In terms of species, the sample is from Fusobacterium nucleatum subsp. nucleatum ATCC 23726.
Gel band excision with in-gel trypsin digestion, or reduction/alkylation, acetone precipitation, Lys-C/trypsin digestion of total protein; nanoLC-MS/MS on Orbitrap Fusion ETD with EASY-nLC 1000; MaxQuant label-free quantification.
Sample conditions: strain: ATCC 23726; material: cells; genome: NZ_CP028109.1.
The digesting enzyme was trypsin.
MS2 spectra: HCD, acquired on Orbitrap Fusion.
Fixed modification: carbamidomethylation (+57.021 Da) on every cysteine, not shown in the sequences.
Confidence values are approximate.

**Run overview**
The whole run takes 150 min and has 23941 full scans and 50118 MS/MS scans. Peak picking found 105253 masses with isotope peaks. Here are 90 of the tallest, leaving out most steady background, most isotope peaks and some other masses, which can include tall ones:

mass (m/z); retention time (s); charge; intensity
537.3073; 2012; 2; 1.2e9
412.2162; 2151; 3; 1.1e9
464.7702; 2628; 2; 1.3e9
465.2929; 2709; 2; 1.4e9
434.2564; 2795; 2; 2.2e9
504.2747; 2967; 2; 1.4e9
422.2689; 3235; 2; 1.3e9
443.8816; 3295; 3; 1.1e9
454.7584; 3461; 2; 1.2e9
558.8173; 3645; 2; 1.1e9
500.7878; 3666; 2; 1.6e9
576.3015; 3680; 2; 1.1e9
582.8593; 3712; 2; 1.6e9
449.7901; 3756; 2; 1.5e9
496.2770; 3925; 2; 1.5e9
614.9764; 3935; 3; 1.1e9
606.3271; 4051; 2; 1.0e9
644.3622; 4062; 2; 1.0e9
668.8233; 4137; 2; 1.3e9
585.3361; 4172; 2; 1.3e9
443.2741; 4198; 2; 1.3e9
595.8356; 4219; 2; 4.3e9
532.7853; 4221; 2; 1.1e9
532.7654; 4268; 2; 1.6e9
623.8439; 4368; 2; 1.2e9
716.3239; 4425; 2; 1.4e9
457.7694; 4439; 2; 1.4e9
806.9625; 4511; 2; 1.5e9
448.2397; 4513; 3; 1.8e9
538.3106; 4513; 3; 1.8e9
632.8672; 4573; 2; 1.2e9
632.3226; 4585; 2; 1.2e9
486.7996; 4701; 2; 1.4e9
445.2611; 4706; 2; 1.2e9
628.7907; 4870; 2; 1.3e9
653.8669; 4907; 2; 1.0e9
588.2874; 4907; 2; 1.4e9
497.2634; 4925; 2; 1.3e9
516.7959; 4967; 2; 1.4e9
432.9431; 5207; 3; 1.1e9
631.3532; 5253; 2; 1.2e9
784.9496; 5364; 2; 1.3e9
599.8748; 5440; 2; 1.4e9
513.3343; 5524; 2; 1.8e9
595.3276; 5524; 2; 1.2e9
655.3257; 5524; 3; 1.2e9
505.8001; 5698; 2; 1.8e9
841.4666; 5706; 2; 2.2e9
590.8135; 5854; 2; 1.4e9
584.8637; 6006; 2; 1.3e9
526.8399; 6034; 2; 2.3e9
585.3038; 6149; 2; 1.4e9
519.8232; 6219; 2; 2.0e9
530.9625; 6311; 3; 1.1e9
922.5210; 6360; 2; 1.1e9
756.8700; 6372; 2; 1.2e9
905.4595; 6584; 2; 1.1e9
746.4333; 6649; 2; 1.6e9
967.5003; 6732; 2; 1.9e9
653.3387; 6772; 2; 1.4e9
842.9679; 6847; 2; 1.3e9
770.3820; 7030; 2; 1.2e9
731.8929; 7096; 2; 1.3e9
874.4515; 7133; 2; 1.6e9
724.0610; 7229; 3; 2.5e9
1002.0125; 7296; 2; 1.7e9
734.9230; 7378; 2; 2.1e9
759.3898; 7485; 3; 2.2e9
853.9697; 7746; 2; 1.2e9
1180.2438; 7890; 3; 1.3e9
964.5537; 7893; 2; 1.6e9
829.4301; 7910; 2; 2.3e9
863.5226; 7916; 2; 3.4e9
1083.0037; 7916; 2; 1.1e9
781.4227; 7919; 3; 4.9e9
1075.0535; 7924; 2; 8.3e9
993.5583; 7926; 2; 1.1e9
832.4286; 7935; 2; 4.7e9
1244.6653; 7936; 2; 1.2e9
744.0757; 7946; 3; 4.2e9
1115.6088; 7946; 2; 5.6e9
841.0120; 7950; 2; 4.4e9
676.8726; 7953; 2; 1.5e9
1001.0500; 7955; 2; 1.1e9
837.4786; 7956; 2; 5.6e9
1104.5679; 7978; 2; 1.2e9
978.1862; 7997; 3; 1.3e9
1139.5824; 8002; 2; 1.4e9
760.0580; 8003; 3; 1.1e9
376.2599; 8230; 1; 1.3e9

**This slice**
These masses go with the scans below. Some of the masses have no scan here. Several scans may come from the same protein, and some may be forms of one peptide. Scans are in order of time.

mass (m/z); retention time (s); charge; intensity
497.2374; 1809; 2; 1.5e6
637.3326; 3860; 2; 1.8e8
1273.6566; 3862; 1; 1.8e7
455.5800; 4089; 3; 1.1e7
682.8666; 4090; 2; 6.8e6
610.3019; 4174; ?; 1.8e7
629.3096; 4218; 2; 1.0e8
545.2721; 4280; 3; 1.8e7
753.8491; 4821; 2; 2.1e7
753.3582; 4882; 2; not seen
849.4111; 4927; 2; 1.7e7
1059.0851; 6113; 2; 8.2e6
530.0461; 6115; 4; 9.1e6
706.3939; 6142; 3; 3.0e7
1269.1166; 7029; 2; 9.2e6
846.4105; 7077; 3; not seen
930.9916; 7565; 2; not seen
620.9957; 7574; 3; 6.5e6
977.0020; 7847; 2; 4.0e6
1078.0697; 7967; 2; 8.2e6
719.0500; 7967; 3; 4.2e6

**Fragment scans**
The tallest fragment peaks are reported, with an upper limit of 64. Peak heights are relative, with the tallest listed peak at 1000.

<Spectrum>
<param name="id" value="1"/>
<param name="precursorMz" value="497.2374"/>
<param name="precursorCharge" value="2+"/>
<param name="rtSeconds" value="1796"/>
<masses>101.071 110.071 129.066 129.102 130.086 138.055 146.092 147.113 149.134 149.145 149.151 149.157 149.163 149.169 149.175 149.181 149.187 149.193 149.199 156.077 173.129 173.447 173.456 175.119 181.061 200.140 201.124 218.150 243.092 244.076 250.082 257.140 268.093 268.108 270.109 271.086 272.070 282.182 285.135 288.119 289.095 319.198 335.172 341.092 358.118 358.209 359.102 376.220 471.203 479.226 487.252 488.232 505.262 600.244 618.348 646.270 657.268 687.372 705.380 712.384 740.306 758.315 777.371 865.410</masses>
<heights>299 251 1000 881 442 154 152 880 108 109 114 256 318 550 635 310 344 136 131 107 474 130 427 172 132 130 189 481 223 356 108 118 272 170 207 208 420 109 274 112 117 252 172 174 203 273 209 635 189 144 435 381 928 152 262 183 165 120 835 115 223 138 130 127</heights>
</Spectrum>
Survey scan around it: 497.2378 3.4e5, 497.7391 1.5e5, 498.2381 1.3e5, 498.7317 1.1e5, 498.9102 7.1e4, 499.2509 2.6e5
Peptide matches:
  QCSIEGTAK	high
Source protein: Glutaminase (glsA, Q8RDV3)
Peaks accounted for: y1 (147.113), y2 (218.150), y3 (319.198), y4 (376.220), y5 (505.262), y6 (618.348), y7 (705.380), y8 (865.410), b2 (289.095), y1-H2O (129.102), y1-NH3 (130.086), y2-H2O (200.140), y2-NH3 (201.124), y4-H2O (358.209), y5-H2O (487.252), y7-H2O (687.372), b2-H2O (271.086), b2-NH3 (272.070), b3-H2O (358.118), b3-NH3 (359.102), b4-H2O (471.203), b5-H2O (600.244), b6-H2O (657.268), b7-H2O (758.315), a1 (101.071), prec-H2O++ (488.232), internal EGT-H2O (270.109), internal EGT (288.119)

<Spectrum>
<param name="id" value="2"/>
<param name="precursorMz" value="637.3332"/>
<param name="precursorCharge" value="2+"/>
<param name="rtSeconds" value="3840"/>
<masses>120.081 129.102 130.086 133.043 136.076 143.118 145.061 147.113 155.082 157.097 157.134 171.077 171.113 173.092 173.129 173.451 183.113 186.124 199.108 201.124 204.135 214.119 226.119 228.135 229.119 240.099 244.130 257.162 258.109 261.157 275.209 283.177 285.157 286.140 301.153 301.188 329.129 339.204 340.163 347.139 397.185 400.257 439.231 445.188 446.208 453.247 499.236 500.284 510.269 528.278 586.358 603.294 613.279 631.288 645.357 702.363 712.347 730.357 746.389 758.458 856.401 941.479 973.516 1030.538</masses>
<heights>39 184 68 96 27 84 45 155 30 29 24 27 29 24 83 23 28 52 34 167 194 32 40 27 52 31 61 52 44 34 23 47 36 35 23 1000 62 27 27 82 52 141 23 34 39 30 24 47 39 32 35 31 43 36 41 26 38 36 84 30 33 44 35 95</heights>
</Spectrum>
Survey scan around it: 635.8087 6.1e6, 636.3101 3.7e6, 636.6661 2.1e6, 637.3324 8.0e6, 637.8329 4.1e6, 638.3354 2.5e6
Peptide matches:
  SGVGGGICSVVPGK	high
Source protein: Glutaminase (glsA, Q8RDV3)
Peaks accounted for: y1 (147.113), y2 (204.135), y3 (301.188), y4 (400.257), y6 (586.358), y7 (746.389), y10 (973.516), y11 (1030.538), b2 (145.061), b3 (244.130), b4 (301.153), b7 (528.278), y1-H2O (129.102), y1-NH3 (130.086), y2-H2O (186.124), y3-H2O (283.177), b3-H2O (226.119), b5-H2O (340.163), b6-H2O (397.185), b7-H2O (510.269), b10-H2O (856.401), a7 (500.284), internal GI-CO (143.118), internal PG (155.082), internal GV (157.097), internal GI (171.113), internal GVG (214.119), internal GGI (228.135), internal GGGI (285.157), internal CSV-H2O (329.129), internal CSV (347.139), internal CSVV (446.208), imm C(cam) (133.043)

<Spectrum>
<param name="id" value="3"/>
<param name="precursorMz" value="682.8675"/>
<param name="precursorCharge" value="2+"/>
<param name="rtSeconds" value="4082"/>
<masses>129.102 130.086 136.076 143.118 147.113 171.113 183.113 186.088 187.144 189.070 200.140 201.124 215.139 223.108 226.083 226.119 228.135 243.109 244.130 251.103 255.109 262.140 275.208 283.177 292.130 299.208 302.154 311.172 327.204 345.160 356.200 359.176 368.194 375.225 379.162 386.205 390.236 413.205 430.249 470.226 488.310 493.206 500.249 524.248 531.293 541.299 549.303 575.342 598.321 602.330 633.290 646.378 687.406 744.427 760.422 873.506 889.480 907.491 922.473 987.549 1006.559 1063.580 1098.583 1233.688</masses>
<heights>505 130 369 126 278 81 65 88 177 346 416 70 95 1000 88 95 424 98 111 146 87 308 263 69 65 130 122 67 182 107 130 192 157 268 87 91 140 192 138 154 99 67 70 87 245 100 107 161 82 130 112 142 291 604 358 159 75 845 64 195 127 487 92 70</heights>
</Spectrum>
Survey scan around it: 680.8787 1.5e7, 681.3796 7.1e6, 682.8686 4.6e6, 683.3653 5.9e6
Peptide matches:
  MGIGVYGPSLDKK	high
Source protein: Glutaminase (glsA, Q8RDV3)
Peaks accounted for: y1 (147.113), y2 (275.208), y3 (390.236), y6 (687.406), y7 (744.427), y8 (907.491), y9 (1006.559), y10 (1063.580), y12 (1233.688), b2 (189.070), b3 (302.154), b4 (359.176), y1-H2O (129.102), y1-NH3 (130.086), y8-H2O (889.480), internal GIG (228.135), internal GIGV (327.204), internal PSLD (413.205), internal PSLDK (541.299), imm Y (136.076)
Another precursor seems to contribute: SYQNINASIIDK (2+, m/z 683.36): b2 (251.103), y2 (262.140), y3 (375.225), b3 (379.162), y4 (488.310), b4 (493.206), y5 (575.342), y6 (646.378), y7 (760.422), y8 (873.506), y9 (987.549)

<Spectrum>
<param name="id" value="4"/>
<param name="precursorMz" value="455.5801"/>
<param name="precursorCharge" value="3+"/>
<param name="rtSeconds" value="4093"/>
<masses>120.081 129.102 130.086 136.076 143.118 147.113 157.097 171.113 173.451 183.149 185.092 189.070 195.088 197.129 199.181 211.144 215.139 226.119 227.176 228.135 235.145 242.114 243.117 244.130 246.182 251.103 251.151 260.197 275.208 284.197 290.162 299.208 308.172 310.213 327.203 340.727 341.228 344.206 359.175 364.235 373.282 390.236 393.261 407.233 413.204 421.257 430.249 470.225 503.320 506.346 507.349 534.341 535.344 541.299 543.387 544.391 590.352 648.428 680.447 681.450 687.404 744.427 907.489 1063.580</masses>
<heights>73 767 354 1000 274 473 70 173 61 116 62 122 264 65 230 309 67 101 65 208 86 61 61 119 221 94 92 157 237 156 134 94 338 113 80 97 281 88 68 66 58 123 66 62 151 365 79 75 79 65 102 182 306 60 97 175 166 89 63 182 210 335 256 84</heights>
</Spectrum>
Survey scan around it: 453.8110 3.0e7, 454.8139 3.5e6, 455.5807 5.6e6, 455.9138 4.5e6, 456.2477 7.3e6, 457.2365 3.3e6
Same neutral mass as scan 3, in a different charge state and at about the same time. Shared peaks include that scan's b4, y1, y2, y3, y6, y7, y8 and y10.
Peptide matches:
  MGIGVYGPSLDKK	high
Source protein: Glutaminase (glsA, Q8RDV3)
Peaks accounted for: y1 (147.113), y2 (275.208), y3 (390.236), y4 (503.320), y5 (590.352), y6 (687.404), y6++ (344.206), y7 (744.427), y8 (907.489), y10 (1063.580), b2 (189.070), b4 (359.175), y1-H2O (129.102), y1-NH3 (130.086), internal GIG (228.135), internal GPS (242.114), internal GIGV (327.203), internal PSLD (413.204), internal PSLDK (541.299), imm Y (136.076)

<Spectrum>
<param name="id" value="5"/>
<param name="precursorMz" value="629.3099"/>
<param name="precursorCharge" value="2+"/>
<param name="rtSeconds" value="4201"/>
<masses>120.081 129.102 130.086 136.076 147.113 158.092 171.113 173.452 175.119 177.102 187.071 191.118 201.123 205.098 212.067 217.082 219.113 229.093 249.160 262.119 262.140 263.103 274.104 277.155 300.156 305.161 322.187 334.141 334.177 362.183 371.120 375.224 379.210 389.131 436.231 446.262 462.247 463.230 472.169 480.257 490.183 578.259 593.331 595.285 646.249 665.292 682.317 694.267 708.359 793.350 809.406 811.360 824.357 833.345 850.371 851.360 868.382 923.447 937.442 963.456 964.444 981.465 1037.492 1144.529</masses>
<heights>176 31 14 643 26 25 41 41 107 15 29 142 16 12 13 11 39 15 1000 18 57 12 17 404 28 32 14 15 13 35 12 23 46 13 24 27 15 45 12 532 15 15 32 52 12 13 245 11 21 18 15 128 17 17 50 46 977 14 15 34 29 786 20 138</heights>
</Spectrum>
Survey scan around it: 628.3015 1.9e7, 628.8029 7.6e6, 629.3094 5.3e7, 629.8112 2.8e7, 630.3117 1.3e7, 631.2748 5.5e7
Peptide matches:
  IYIGESDTGFR	high
Source protein: Glutaminase (glsA, Q8RDV3)
Peaks accounted for: y1 (175.119), y2 (322.187), y3 (379.210), y4 (480.257), y5 (595.285), y6 (682.317), y7 (811.360), y8 (868.382), y9 (981.465), y10 (1144.529), b2 (277.155), y1-NH3 (158.092), y2-NH3 (305.161), y3-NH3 (362.183), y4-H2O (462.247), y4-NH3 (463.230), y5-NH3 (578.259), y6-NH3 (665.292), y7-H2O (793.350), y8-H2O (850.371), y8-NH3 (851.360), y9-H2O (963.456), y9-NH3 (964.444), a2 (249.160), internal IG (171.113), internal GF-CO (177.102), internal GE (187.071), internal GF (205.098), internal ES (217.082), internal GES (274.104), internal IGE (300.156), internal YIG (334.177), internal GESD (389.131), imm F (120.081), imm Y (136.076)

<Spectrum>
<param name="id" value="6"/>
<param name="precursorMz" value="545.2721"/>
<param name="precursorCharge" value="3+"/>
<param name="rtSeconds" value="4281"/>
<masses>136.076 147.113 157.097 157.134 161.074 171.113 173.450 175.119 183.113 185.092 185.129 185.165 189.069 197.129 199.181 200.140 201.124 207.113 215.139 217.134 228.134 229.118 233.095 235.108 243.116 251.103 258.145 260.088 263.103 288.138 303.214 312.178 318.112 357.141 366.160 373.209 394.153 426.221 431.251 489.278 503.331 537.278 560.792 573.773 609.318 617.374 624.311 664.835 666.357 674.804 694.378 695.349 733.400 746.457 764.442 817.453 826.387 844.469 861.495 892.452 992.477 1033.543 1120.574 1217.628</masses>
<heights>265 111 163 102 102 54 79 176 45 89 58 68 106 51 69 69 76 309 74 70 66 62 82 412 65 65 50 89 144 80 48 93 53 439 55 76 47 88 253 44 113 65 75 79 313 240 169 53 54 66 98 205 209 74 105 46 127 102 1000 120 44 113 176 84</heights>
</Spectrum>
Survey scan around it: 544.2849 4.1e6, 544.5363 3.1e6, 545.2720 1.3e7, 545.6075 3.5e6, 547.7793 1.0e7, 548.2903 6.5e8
Peptide matches:
  VGMEPSGDPFNSIRK	high
Source protein: Glutaminase (glsA, Q8RDV3)
Peaks accounted for: y1 (147.113), y2 (303.214), y4 (503.331), y5 (617.374), y6 (764.442), y7 (861.495), y7++ (431.251), y9 (1033.543), y10 (1120.574), y10++ (560.792), y11 (1217.628), y11++ (609.318), b2 (157.097), b3 (288.138), y3-NH3++ (200.140), y7-NH3 (844.469), y12-H2O++ (664.835), internal SGD (260.088), internal GME (318.112), internal PSGD (357.141)

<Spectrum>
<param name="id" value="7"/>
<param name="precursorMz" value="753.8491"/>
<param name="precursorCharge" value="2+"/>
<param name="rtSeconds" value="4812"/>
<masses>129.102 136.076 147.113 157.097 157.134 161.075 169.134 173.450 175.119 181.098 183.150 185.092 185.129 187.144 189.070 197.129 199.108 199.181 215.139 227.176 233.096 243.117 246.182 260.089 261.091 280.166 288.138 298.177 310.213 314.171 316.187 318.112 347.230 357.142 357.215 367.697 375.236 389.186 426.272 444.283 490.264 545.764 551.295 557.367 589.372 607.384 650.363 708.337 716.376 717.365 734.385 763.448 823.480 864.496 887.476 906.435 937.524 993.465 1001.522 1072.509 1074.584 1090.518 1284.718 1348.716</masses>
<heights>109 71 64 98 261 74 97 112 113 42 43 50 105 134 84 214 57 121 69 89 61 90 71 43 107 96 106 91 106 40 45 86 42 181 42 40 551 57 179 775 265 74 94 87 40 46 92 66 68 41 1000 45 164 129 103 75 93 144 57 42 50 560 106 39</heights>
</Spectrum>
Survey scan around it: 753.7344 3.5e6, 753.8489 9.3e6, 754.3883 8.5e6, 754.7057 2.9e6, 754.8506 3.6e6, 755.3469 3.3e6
Against scan 6, the neutral mass is about 127.11 Da lighter. Shared peaks include scan 6's b2 and b3. Moved by the same mass: scan 6's y5 to 490.264 (y4 here), y7 to 734.385 (y6 here), y9 to 906.435 (y8 here), y10 to 993.465 (y9 here), y11 to 1090.518 (y10 here).
Peptide matches:
  VGMEPSGDPFN[Deamidated]SIR	high
Source protein: Glutaminase (glsA, Q8RDV3)
Peaks accounted for: y1 (175.119), y3 (375.236), y4 (490.264), y6 (734.385), y8 (906.435), y9 (993.465), y10 (1090.518), y10++ (545.764), b2 (157.097), b3 (288.138), y6-H2O (716.376), y6-NH3 (717.365), y10-H2O (1072.509), a2 (129.102), internal SGD (260.089), internal GME (318.112), internal PSGD (357.142)

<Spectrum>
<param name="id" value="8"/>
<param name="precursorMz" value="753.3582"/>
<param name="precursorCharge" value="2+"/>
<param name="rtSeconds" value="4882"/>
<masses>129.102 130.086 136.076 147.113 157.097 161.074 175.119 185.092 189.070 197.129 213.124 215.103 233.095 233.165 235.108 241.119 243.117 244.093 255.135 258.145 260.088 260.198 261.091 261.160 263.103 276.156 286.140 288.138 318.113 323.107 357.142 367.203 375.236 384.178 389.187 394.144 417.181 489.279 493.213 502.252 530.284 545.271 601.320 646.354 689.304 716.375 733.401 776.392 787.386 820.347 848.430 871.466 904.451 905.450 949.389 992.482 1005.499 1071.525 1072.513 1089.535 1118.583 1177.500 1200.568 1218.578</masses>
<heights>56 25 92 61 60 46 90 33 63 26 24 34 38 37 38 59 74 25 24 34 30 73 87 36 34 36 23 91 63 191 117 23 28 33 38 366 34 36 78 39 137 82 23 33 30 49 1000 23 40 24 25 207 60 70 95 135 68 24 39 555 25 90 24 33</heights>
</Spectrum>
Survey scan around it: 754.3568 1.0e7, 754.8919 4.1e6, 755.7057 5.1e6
Against scan 7, the neutral mass is about 0.98 Da lighter. Shared peaks include that scan's b2, b3, y1 and y3. Shifted by that mass: that scan's y4 to 489.279, y6 to 733.401, y8 to 905.450, y9 to 992.482, y10 to 1089.535.
Peptide matches:
  VGMEPSGDPFNSIR	high
Source protein: Glutaminase (glsA, Q8RDV3)
Peaks accounted for: y1 (175.119), y3 (375.236), y4 (489.279), y6 (733.401), y7 (848.430), y8 (905.450), y9 (992.482), y10 (1089.535), y10++ (545.271), y11 (1218.578), b2 (157.097), b3 (288.138), b4 (417.181), y6-NH3 (716.375), y10-H2O (1071.525), y10-NH3 (1072.513), y11-H2O (1200.568), a2 (129.102), a4 (389.187), internal GM-CO (161.074), internal PS (185.092), internal GM (189.070), internal ME-CO (233.095), internal SGD (260.088), internal ME (261.091), internal GME (318.113), internal PSGD (357.142)
Another precursor seems to contribute: RMQSGEMEVELVPQGTLAER (3+, m/z 754.04): y6 (646.354), b6 (689.304), b7 (820.347), y8 (871.466), b8 (949.389), b10 (1177.500)

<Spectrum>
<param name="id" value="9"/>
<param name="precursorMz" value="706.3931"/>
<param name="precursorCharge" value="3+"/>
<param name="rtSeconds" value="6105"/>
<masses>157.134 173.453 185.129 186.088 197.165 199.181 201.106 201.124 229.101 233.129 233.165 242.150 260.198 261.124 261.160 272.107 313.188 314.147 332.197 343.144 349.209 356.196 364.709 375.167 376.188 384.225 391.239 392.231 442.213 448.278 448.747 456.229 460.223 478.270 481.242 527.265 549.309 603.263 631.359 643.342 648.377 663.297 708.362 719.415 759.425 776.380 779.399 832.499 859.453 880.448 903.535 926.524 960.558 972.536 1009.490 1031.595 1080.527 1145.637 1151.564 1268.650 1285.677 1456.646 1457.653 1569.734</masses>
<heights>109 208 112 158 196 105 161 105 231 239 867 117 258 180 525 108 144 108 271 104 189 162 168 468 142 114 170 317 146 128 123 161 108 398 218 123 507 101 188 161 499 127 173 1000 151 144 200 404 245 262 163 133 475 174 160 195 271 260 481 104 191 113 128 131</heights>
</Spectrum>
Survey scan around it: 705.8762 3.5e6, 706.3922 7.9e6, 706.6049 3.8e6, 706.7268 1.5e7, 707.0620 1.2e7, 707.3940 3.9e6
Peptide matches:
  KKPYNPMINAGAIAVASMIK	high
Source protein: Glutaminase (glsA, Q8RDV3)
Peaks accounted for: y2 (260.198), y3 (391.239), y4 (478.270), y5 (549.309), y6 (648.377), y7 (719.415), y8 (832.499), y9 (903.535), y10 (960.558), y11 (1031.595), y12 (1145.637), b5 (631.359), b6++ (364.709), b7 (859.453), b8 (972.536), b12 (1285.677), b12++ (643.342), b6-NH3++ (356.196), b12-NH3 (1268.650), internal GAI (242.150), internal AGAI (313.188), internal NAGA (314.147), internal NPM (343.144), internal PYN (375.167), internal NPMI (456.229), internal PMINA (527.265), internal PYNPM (603.263)

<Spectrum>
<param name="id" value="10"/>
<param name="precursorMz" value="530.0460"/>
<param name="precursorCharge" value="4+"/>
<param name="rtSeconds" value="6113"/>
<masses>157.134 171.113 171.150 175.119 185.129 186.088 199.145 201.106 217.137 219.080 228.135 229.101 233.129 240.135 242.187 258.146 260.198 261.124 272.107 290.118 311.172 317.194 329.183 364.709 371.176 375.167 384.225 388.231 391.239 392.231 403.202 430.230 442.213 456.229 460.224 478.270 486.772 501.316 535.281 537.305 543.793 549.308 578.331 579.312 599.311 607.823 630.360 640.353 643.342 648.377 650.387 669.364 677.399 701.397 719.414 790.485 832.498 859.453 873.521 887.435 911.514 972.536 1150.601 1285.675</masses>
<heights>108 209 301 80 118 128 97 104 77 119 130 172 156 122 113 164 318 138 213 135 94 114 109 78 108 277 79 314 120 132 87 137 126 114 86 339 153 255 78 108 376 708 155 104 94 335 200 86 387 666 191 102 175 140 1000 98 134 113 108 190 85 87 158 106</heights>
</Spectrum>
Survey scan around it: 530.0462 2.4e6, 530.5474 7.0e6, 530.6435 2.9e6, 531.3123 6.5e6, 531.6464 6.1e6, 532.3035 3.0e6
The same neutral mass as scan 9, in a different charge state and at about the same time. Recurring here: scan 9's b12++, y2, y3, y4, y5, y6, y7 and y8.
Peptide matches:
  KKPYNPMINAGAIAVASMIK	high
Source protein: Glutaminase (glsA, Q8RDV3)
Peaks accounted for: y2 (260.198), y3 (391.239), y4 (478.270), y5 (549.308), y6 (648.377), y7 (719.414), y8 (832.498), b6++ (364.709), b7 (859.453), b7++ (430.230), b8 (972.536), b8++ (486.772), b9++ (543.793), b10++ (579.312), b11++ (607.823), b12 (1285.675), b12++ (643.342), y2-H2O (242.187), y7-H2O (701.397), b9-NH3++ (535.281), b11-NH3++ (599.311), internal AI-CO (157.134), internal AV (171.113), internal AI (185.129), internal NA (186.088), internal PM-CO (201.106), internal SM (219.080), internal IN (228.135), internal PM (229.101), internal PY-CO (233.129), internal VAS-H2O (240.135), internal VAS (258.146), internal PY (261.124), internal ASM-H2O (272.107), internal ASM (290.118), internal AVAS (329.183), internal PYN (375.167), internal ASMI (403.202), internal NPMI (456.229)

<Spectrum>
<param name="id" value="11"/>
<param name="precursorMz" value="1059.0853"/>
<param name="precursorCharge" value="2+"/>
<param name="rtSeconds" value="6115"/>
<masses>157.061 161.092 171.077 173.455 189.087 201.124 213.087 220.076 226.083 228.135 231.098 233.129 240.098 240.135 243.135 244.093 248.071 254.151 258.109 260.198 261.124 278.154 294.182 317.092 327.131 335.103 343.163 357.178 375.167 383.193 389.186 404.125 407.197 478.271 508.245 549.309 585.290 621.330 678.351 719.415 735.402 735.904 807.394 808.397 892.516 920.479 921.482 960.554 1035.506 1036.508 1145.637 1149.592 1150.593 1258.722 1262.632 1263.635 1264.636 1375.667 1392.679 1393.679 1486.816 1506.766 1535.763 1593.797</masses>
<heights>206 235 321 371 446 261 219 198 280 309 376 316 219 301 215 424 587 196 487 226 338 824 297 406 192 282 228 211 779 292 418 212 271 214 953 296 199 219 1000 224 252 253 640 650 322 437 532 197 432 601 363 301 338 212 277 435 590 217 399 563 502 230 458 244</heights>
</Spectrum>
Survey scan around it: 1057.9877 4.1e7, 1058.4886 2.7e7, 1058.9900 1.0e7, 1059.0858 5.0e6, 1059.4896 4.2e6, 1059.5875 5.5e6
Same neutral mass as scan 10, in a different charge state and at about the same time. Recurring here: scan 10's y2, y4, y5 and y7.
Peptide matches:
  KKPYNPMINAGAIAVASMIK	fairly high
Source protein: Glutaminase (glsA, Q8RDV3)
Peaks accounted for: y2 (260.198), y4 (478.271), y5 (549.309), y7 (719.415), y10 (960.554), y12 (1145.637), y13 (1258.722), y15 (1486.816), b14++ (735.402), b18-H2O++ (920.479), b14++ isotope (735.904)

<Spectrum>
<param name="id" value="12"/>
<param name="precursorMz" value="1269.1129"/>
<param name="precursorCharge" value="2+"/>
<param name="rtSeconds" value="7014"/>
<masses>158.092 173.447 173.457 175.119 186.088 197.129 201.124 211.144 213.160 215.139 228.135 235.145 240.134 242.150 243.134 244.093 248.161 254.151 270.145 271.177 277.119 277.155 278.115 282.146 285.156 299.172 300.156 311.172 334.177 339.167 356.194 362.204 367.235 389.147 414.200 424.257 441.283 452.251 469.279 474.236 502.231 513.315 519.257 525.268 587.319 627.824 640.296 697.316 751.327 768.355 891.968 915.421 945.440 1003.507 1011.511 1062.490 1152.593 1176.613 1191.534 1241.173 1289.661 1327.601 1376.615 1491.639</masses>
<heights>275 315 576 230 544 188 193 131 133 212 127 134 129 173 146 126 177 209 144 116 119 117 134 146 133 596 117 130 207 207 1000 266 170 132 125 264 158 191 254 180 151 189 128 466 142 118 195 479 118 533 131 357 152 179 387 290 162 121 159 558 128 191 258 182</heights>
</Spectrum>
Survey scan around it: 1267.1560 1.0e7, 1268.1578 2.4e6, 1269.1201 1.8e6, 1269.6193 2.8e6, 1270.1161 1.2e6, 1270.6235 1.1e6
Peptide matches:
  NALGIYVTTLDGQEFFAGDYNTK	high
Source protein: Glutaminase (glsA, Q8RDV3)
Peaks accounted for: y2 (248.161), y3 (362.204), y4 (525.268), y5 (640.296), y6 (697.316), y7 (768.355), y8 (915.421), y9 (1062.490), y10 (1191.534), y12 (1376.615), y13 (1491.639), b2 (186.088), b3 (299.172), b4 (356.194), b5 (469.279), y7-NH3 (751.327), b3-NH3 (282.146), b4-NH3 (339.167), b5-NH3 (452.251), a2 (158.092), a3 (271.177), a5 (441.283), internal TL-H2O (197.129), internal VT (201.124), internal TL (215.139), internal ALG (242.150), internal AGD (244.093), internal EF (277.119), internal IY (277.155), internal YN (278.115), internal GIY (334.177), internal LDGQ (414.200)

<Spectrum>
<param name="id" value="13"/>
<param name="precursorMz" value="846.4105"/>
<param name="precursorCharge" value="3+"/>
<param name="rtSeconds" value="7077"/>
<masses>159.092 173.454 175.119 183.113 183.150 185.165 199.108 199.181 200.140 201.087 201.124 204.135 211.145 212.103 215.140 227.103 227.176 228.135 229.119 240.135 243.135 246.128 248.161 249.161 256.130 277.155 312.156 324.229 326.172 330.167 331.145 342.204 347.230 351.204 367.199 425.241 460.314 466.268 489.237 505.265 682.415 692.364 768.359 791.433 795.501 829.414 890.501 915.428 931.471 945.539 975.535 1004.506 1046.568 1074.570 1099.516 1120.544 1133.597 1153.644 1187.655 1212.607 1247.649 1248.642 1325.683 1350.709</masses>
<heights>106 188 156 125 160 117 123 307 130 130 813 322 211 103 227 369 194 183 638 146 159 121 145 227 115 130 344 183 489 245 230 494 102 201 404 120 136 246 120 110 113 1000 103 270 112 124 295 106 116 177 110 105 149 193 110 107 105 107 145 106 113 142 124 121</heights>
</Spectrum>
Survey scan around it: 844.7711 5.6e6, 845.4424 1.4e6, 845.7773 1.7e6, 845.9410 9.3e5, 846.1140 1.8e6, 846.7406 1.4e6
The same neutral mass as scan 12, in a different charge state. Recurring here: scan 12's y2, y7 and y8.
Peptide matches:
  NALGIYVTTLDGQEFFAGDYNTK	low
  PEVYNYDFFFPGDTTEGKVRR	very low
Source protein: Glutaminase (glsA, Q8RDV3), if the peptide is right
Peaks accounted for (top candidate): y2 (248.161), y7 (768.359), y8 (915.428), b10 (1046.568)

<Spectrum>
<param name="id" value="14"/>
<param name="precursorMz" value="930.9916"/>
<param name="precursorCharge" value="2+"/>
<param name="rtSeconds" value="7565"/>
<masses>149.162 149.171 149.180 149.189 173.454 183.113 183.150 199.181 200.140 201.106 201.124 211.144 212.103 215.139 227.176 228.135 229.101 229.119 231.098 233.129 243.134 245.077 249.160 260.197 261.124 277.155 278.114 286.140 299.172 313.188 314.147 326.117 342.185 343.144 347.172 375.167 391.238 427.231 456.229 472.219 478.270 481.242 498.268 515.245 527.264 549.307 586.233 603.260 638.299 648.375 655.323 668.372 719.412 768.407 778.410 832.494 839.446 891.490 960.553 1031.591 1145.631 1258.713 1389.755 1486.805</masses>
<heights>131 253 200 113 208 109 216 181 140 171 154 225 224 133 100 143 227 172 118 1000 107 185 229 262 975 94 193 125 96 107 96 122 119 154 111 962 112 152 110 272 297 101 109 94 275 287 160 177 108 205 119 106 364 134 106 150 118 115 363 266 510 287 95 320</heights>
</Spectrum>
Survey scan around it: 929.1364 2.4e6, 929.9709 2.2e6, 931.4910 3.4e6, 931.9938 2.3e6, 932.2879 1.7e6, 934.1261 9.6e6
Compared with scan 10, this peptide measures about 256.19 Da lighter. The peaks in common include scan 10's y2, y3, y4, y5, y6, y7 and y8. Shifted by that mass: that scan's b7 to 603.260 (b5 here).
Peptide matches:
  PYNPMINAGAIAVASMIK	high
Source protein: Glutaminase (glsA, Q8RDV3)
Peaks accounted for: y2 (260.197), y3 (391.238), y4 (478.270), y5 (549.307), y6 (648.375), y7 (719.412), y8 (832.494), y10 (960.553), y11 (1031.591), y12 (1145.631), y13 (1258.713), y14 (1389.755), y15 (1486.805), b2 (261.124), b3 (375.167), b4 (472.219), b5 (603.260), b5-NH3 (586.233), a2 (233.129), a3 (347.172), internal IN-CO (200.140), internal PM-CO (201.106), internal NP (212.103), internal IN (228.135), internal PM (229.101), internal YN (278.114), internal INA (299.172), internal AGAI (313.188), internal NAGA (314.147), internal PMI (342.185), internal NPM (343.144), internal NPMI (456.229), internal PMINA (527.264)

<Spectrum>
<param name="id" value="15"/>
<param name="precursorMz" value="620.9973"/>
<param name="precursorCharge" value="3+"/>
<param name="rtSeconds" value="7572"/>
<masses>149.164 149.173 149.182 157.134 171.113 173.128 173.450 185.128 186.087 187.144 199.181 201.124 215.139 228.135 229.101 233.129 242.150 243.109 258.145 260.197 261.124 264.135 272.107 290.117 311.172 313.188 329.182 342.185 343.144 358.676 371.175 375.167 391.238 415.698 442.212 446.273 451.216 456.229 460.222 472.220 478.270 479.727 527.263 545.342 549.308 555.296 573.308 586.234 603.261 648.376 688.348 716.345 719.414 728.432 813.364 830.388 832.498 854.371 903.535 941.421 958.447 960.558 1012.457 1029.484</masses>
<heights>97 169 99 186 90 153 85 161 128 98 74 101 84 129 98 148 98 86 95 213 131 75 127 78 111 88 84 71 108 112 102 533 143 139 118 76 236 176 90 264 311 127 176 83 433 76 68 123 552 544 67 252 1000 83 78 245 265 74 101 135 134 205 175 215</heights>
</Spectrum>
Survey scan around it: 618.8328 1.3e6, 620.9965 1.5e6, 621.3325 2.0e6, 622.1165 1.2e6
The same neutral mass as scan 14, in a different charge state and at about the same time. The peaks in common include scan 14's y2, y3, y4, y5, y6, y7, y8 and y10.
Peptide matches:
  PYNPMINAGAIAVASMIK	high
Source protein: Glutaminase (glsA, Q8RDV3)
Peaks accounted for: y2 (260.197), y3 (391.238), y4 (478.270), y5 (549.308), y6 (648.376), y7 (719.414), y8 (832.498), y9 (903.535), y10 (960.558), b2 (261.124), b3 (375.167), b4 (472.220), b5 (603.261), b6 (716.345), b7 (830.388), b9 (958.447), b10 (1029.484), b5-NH3 (586.234), b7-NH3 (813.364), b9-NH3 (941.421), b10-NH3 (1012.457), a2 (233.129), a6 (688.348), internal AI-CO (157.134), internal AV (171.113), internal AI (185.128), internal NA (186.087), internal IN (228.135), internal PM (229.101), internal GAI (242.150), internal NAG (243.109), internal VAS (258.145), internal ASM-H2O (272.107), internal ASM (290.117), internal AGAI (313.188), internal AVAS (329.182), internal PMI (342.185), internal NPM (343.144), internal NPMI (456.229), internal PMINA (527.263)

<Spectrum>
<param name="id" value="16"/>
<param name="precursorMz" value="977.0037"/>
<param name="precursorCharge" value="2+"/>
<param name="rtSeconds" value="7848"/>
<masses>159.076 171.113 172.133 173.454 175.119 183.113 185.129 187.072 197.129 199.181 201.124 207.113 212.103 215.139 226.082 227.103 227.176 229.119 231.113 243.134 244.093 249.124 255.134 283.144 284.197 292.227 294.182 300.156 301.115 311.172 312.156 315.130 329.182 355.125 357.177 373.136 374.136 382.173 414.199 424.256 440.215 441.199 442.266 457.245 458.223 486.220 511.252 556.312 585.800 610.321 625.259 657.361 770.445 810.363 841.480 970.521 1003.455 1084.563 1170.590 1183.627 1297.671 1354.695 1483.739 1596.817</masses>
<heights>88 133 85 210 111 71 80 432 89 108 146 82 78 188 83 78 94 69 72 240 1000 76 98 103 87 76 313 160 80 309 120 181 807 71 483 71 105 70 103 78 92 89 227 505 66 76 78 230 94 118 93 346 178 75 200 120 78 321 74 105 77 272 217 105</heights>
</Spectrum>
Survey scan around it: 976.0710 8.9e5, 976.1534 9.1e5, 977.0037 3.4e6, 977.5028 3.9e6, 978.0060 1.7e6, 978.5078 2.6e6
Peptide matches:
  GEGIIEGNVNEALTVYFK	high
Source protein: Glutaminase (glsA, Q8RDV3)
Peaks accounted for: y2 (294.182), y3 (457.245), y4 (556.312), y5 (657.361), y6 (770.445), y7 (841.480), y8 (970.521), y9 (1084.563), y10 (1183.627), y11 (1297.671), y12 (1354.695), y13 (1483.739), y14 (1596.817), b2 (187.072), b3 (244.093), b4 (357.177), y3-NH3 (440.215), b3-H2O (226.082), a2 (159.076), a4 (329.182), internal GI (171.113), internal TV-H2O (183.113), internal AL (185.129), internal LT-H2O (197.129), internal II-CO (199.181), internal TV (201.124), internal LT (215.139), internal II (227.176), internal IE (243.134), internal GII (284.197), internal EGI (300.156), internal EGN (301.115), internal NEA (315.130), internal IEGN (414.199), internal TVYF (511.252)

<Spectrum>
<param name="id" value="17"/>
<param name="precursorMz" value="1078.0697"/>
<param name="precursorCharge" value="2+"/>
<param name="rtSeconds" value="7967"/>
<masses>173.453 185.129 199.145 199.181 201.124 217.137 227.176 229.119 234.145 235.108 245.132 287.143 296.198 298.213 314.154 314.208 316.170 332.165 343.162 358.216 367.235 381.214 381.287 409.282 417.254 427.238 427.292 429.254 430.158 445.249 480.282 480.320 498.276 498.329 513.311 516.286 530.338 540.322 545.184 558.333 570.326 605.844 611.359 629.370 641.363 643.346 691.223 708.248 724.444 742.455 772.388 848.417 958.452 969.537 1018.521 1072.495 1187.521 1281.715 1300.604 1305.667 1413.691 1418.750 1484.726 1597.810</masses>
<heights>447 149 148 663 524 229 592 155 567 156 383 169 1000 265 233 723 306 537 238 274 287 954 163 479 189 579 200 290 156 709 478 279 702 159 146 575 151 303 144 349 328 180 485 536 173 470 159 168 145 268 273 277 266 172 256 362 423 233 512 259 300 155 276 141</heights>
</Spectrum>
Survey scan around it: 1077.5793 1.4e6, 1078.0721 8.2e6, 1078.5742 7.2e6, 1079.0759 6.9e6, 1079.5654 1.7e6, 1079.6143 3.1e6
Peptide matches:
  IISLMLAILDNGEEYVFSK	high
Source protein: Glutaminase (glsA, Q8RDV3)
Peaks accounted for: y2 (234.145), y3 (381.214), y4 (480.282), y5 (643.346), y6 (772.388), y8 (958.452), y9 (1072.495), y10 (1187.521), y11 (1300.604), y12 (1413.691), y13 (1484.726), y14 (1597.810), b2 (227.176), b3 (314.208), b4 (427.292), b5 (558.333), b7 (742.455), b3-H2O (296.198), b4-H2O (409.282), b5-H2O (540.322), b7-H2O (724.444), a2 (199.181), a5 (530.338), internal LA (185.129), internal IS (201.124), internal LM-CO (217.137), internal LD (229.119), internal FS (235.108), internal LM (245.132), internal LAI (298.213), internal SLM-H2O (314.154), internal MLA (316.170), internal SLM (332.165), internal LDN (343.162), internal LML (358.216), internal LMLA (429.254), internal NGEE (430.158), internal ISLM (445.249)

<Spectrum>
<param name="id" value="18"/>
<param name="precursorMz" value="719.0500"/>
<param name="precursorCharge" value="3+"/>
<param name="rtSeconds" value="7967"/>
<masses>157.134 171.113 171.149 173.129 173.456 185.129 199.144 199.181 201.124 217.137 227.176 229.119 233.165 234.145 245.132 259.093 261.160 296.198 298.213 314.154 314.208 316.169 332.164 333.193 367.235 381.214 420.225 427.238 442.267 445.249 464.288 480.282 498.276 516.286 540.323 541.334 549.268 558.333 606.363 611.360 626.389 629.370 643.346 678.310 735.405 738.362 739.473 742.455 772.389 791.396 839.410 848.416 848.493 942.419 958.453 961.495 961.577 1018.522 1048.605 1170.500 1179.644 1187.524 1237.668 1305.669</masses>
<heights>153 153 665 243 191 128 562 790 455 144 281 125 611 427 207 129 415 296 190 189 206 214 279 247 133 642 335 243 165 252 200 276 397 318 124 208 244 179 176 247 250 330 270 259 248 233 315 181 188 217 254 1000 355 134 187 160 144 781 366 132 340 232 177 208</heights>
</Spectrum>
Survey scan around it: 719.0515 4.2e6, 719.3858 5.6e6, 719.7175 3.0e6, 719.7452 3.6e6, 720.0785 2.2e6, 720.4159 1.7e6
Same neutral mass as scan 17, in a different charge state and at about the same time. Shared peaks include scan 17's b7, y2, y3, y4, y5, y6, y8 and y10.
Peptide matches:
  IISLMLAILDNGEEYVFSK	fairly high
Source protein: Glutaminase (glsA, Q8RDV3)
Peaks accounted for: y2 (234.145), y3 (381.214), y4 (480.282), y5 (643.346), y6 (772.389), y8 (958.453), y10 (1187.524), b2 (227.176), b3 (314.208), b5 (558.333), b7 (742.455), y10-NH3 (1170.500), b3-H2O (296.198), b5-H2O (540.323), a2 (199.181), internal SLM-H2O (314.154), internal MLA (316.169), internal SLM (332.164), internal ISLM (445.249)
Another precursor seems to contribute: VVVTGLGLISSLGIGLEESWK (3+, m/z 719.74): b2 (199.144), b3 (298.213), y2 (333.193), y3 (420.225), y4 (549.268), b7 (626.389), y5 (678.310), b8 (739.473), y6 (791.396), y7 (848.416), y8 (961.495), y9 (1018.522), y12 (1305.669)

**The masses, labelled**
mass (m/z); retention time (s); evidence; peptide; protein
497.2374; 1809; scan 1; QCSIEGTAK; glsA
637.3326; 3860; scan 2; SGVGGGICSVVPGK; glsA
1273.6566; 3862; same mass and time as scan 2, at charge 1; SGVGGGICSVVPGK; glsA
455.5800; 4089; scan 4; MGIGVYGPSLDKK; glsA
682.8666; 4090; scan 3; MGIGVYGPSLDKK; glsA
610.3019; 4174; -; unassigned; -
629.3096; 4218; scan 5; IYIGESDTGFR; glsA
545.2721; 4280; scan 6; VGMEPSGDPFNSIRK; glsA
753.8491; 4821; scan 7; VGMEPSGDPFN[Deamidated]SIR; glsA
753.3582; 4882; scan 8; VGMEPSGDPFNSIR; glsA
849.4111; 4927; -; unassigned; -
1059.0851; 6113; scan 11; KKPYNPMINAGAIAVASMIK; glsA
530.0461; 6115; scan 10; KKPYNPMINAGAIAVASMIK; glsA
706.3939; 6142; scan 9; KKPYNPMINAGAIAVASMIK; glsA
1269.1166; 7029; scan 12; NALGIYVTTLDGQEFFAGDYNTK; glsA
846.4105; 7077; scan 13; NALGIYVTTLDGQEFFAGDYNTK (uncertain); glsA, if the peptide is right
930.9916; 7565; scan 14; PYNPMINAGAIAVASMIK; glsA
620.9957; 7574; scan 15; PYNPMINAGAIAVASMIK; glsA
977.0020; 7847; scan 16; GEGIIEGNVNEALTVYFK; glsA
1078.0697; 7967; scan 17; IISLMLAILDNGEEYVFSK; glsA
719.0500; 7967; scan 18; IISLMLAILDNGEEYVFSK; glsA

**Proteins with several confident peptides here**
- Scans 1, 2, 3, 4, 5, 6, 7, 8, 9, 10, 11, 12, 14, 15, 16, 17 and 18: 11 peptides of Glutaminase (glsA, Q8RDV3). These scans cover residues 34-56, 65-98, 105-124, 154-164, 174-200 and 256-282 of its 304 residues. Scan 13 may belong here too.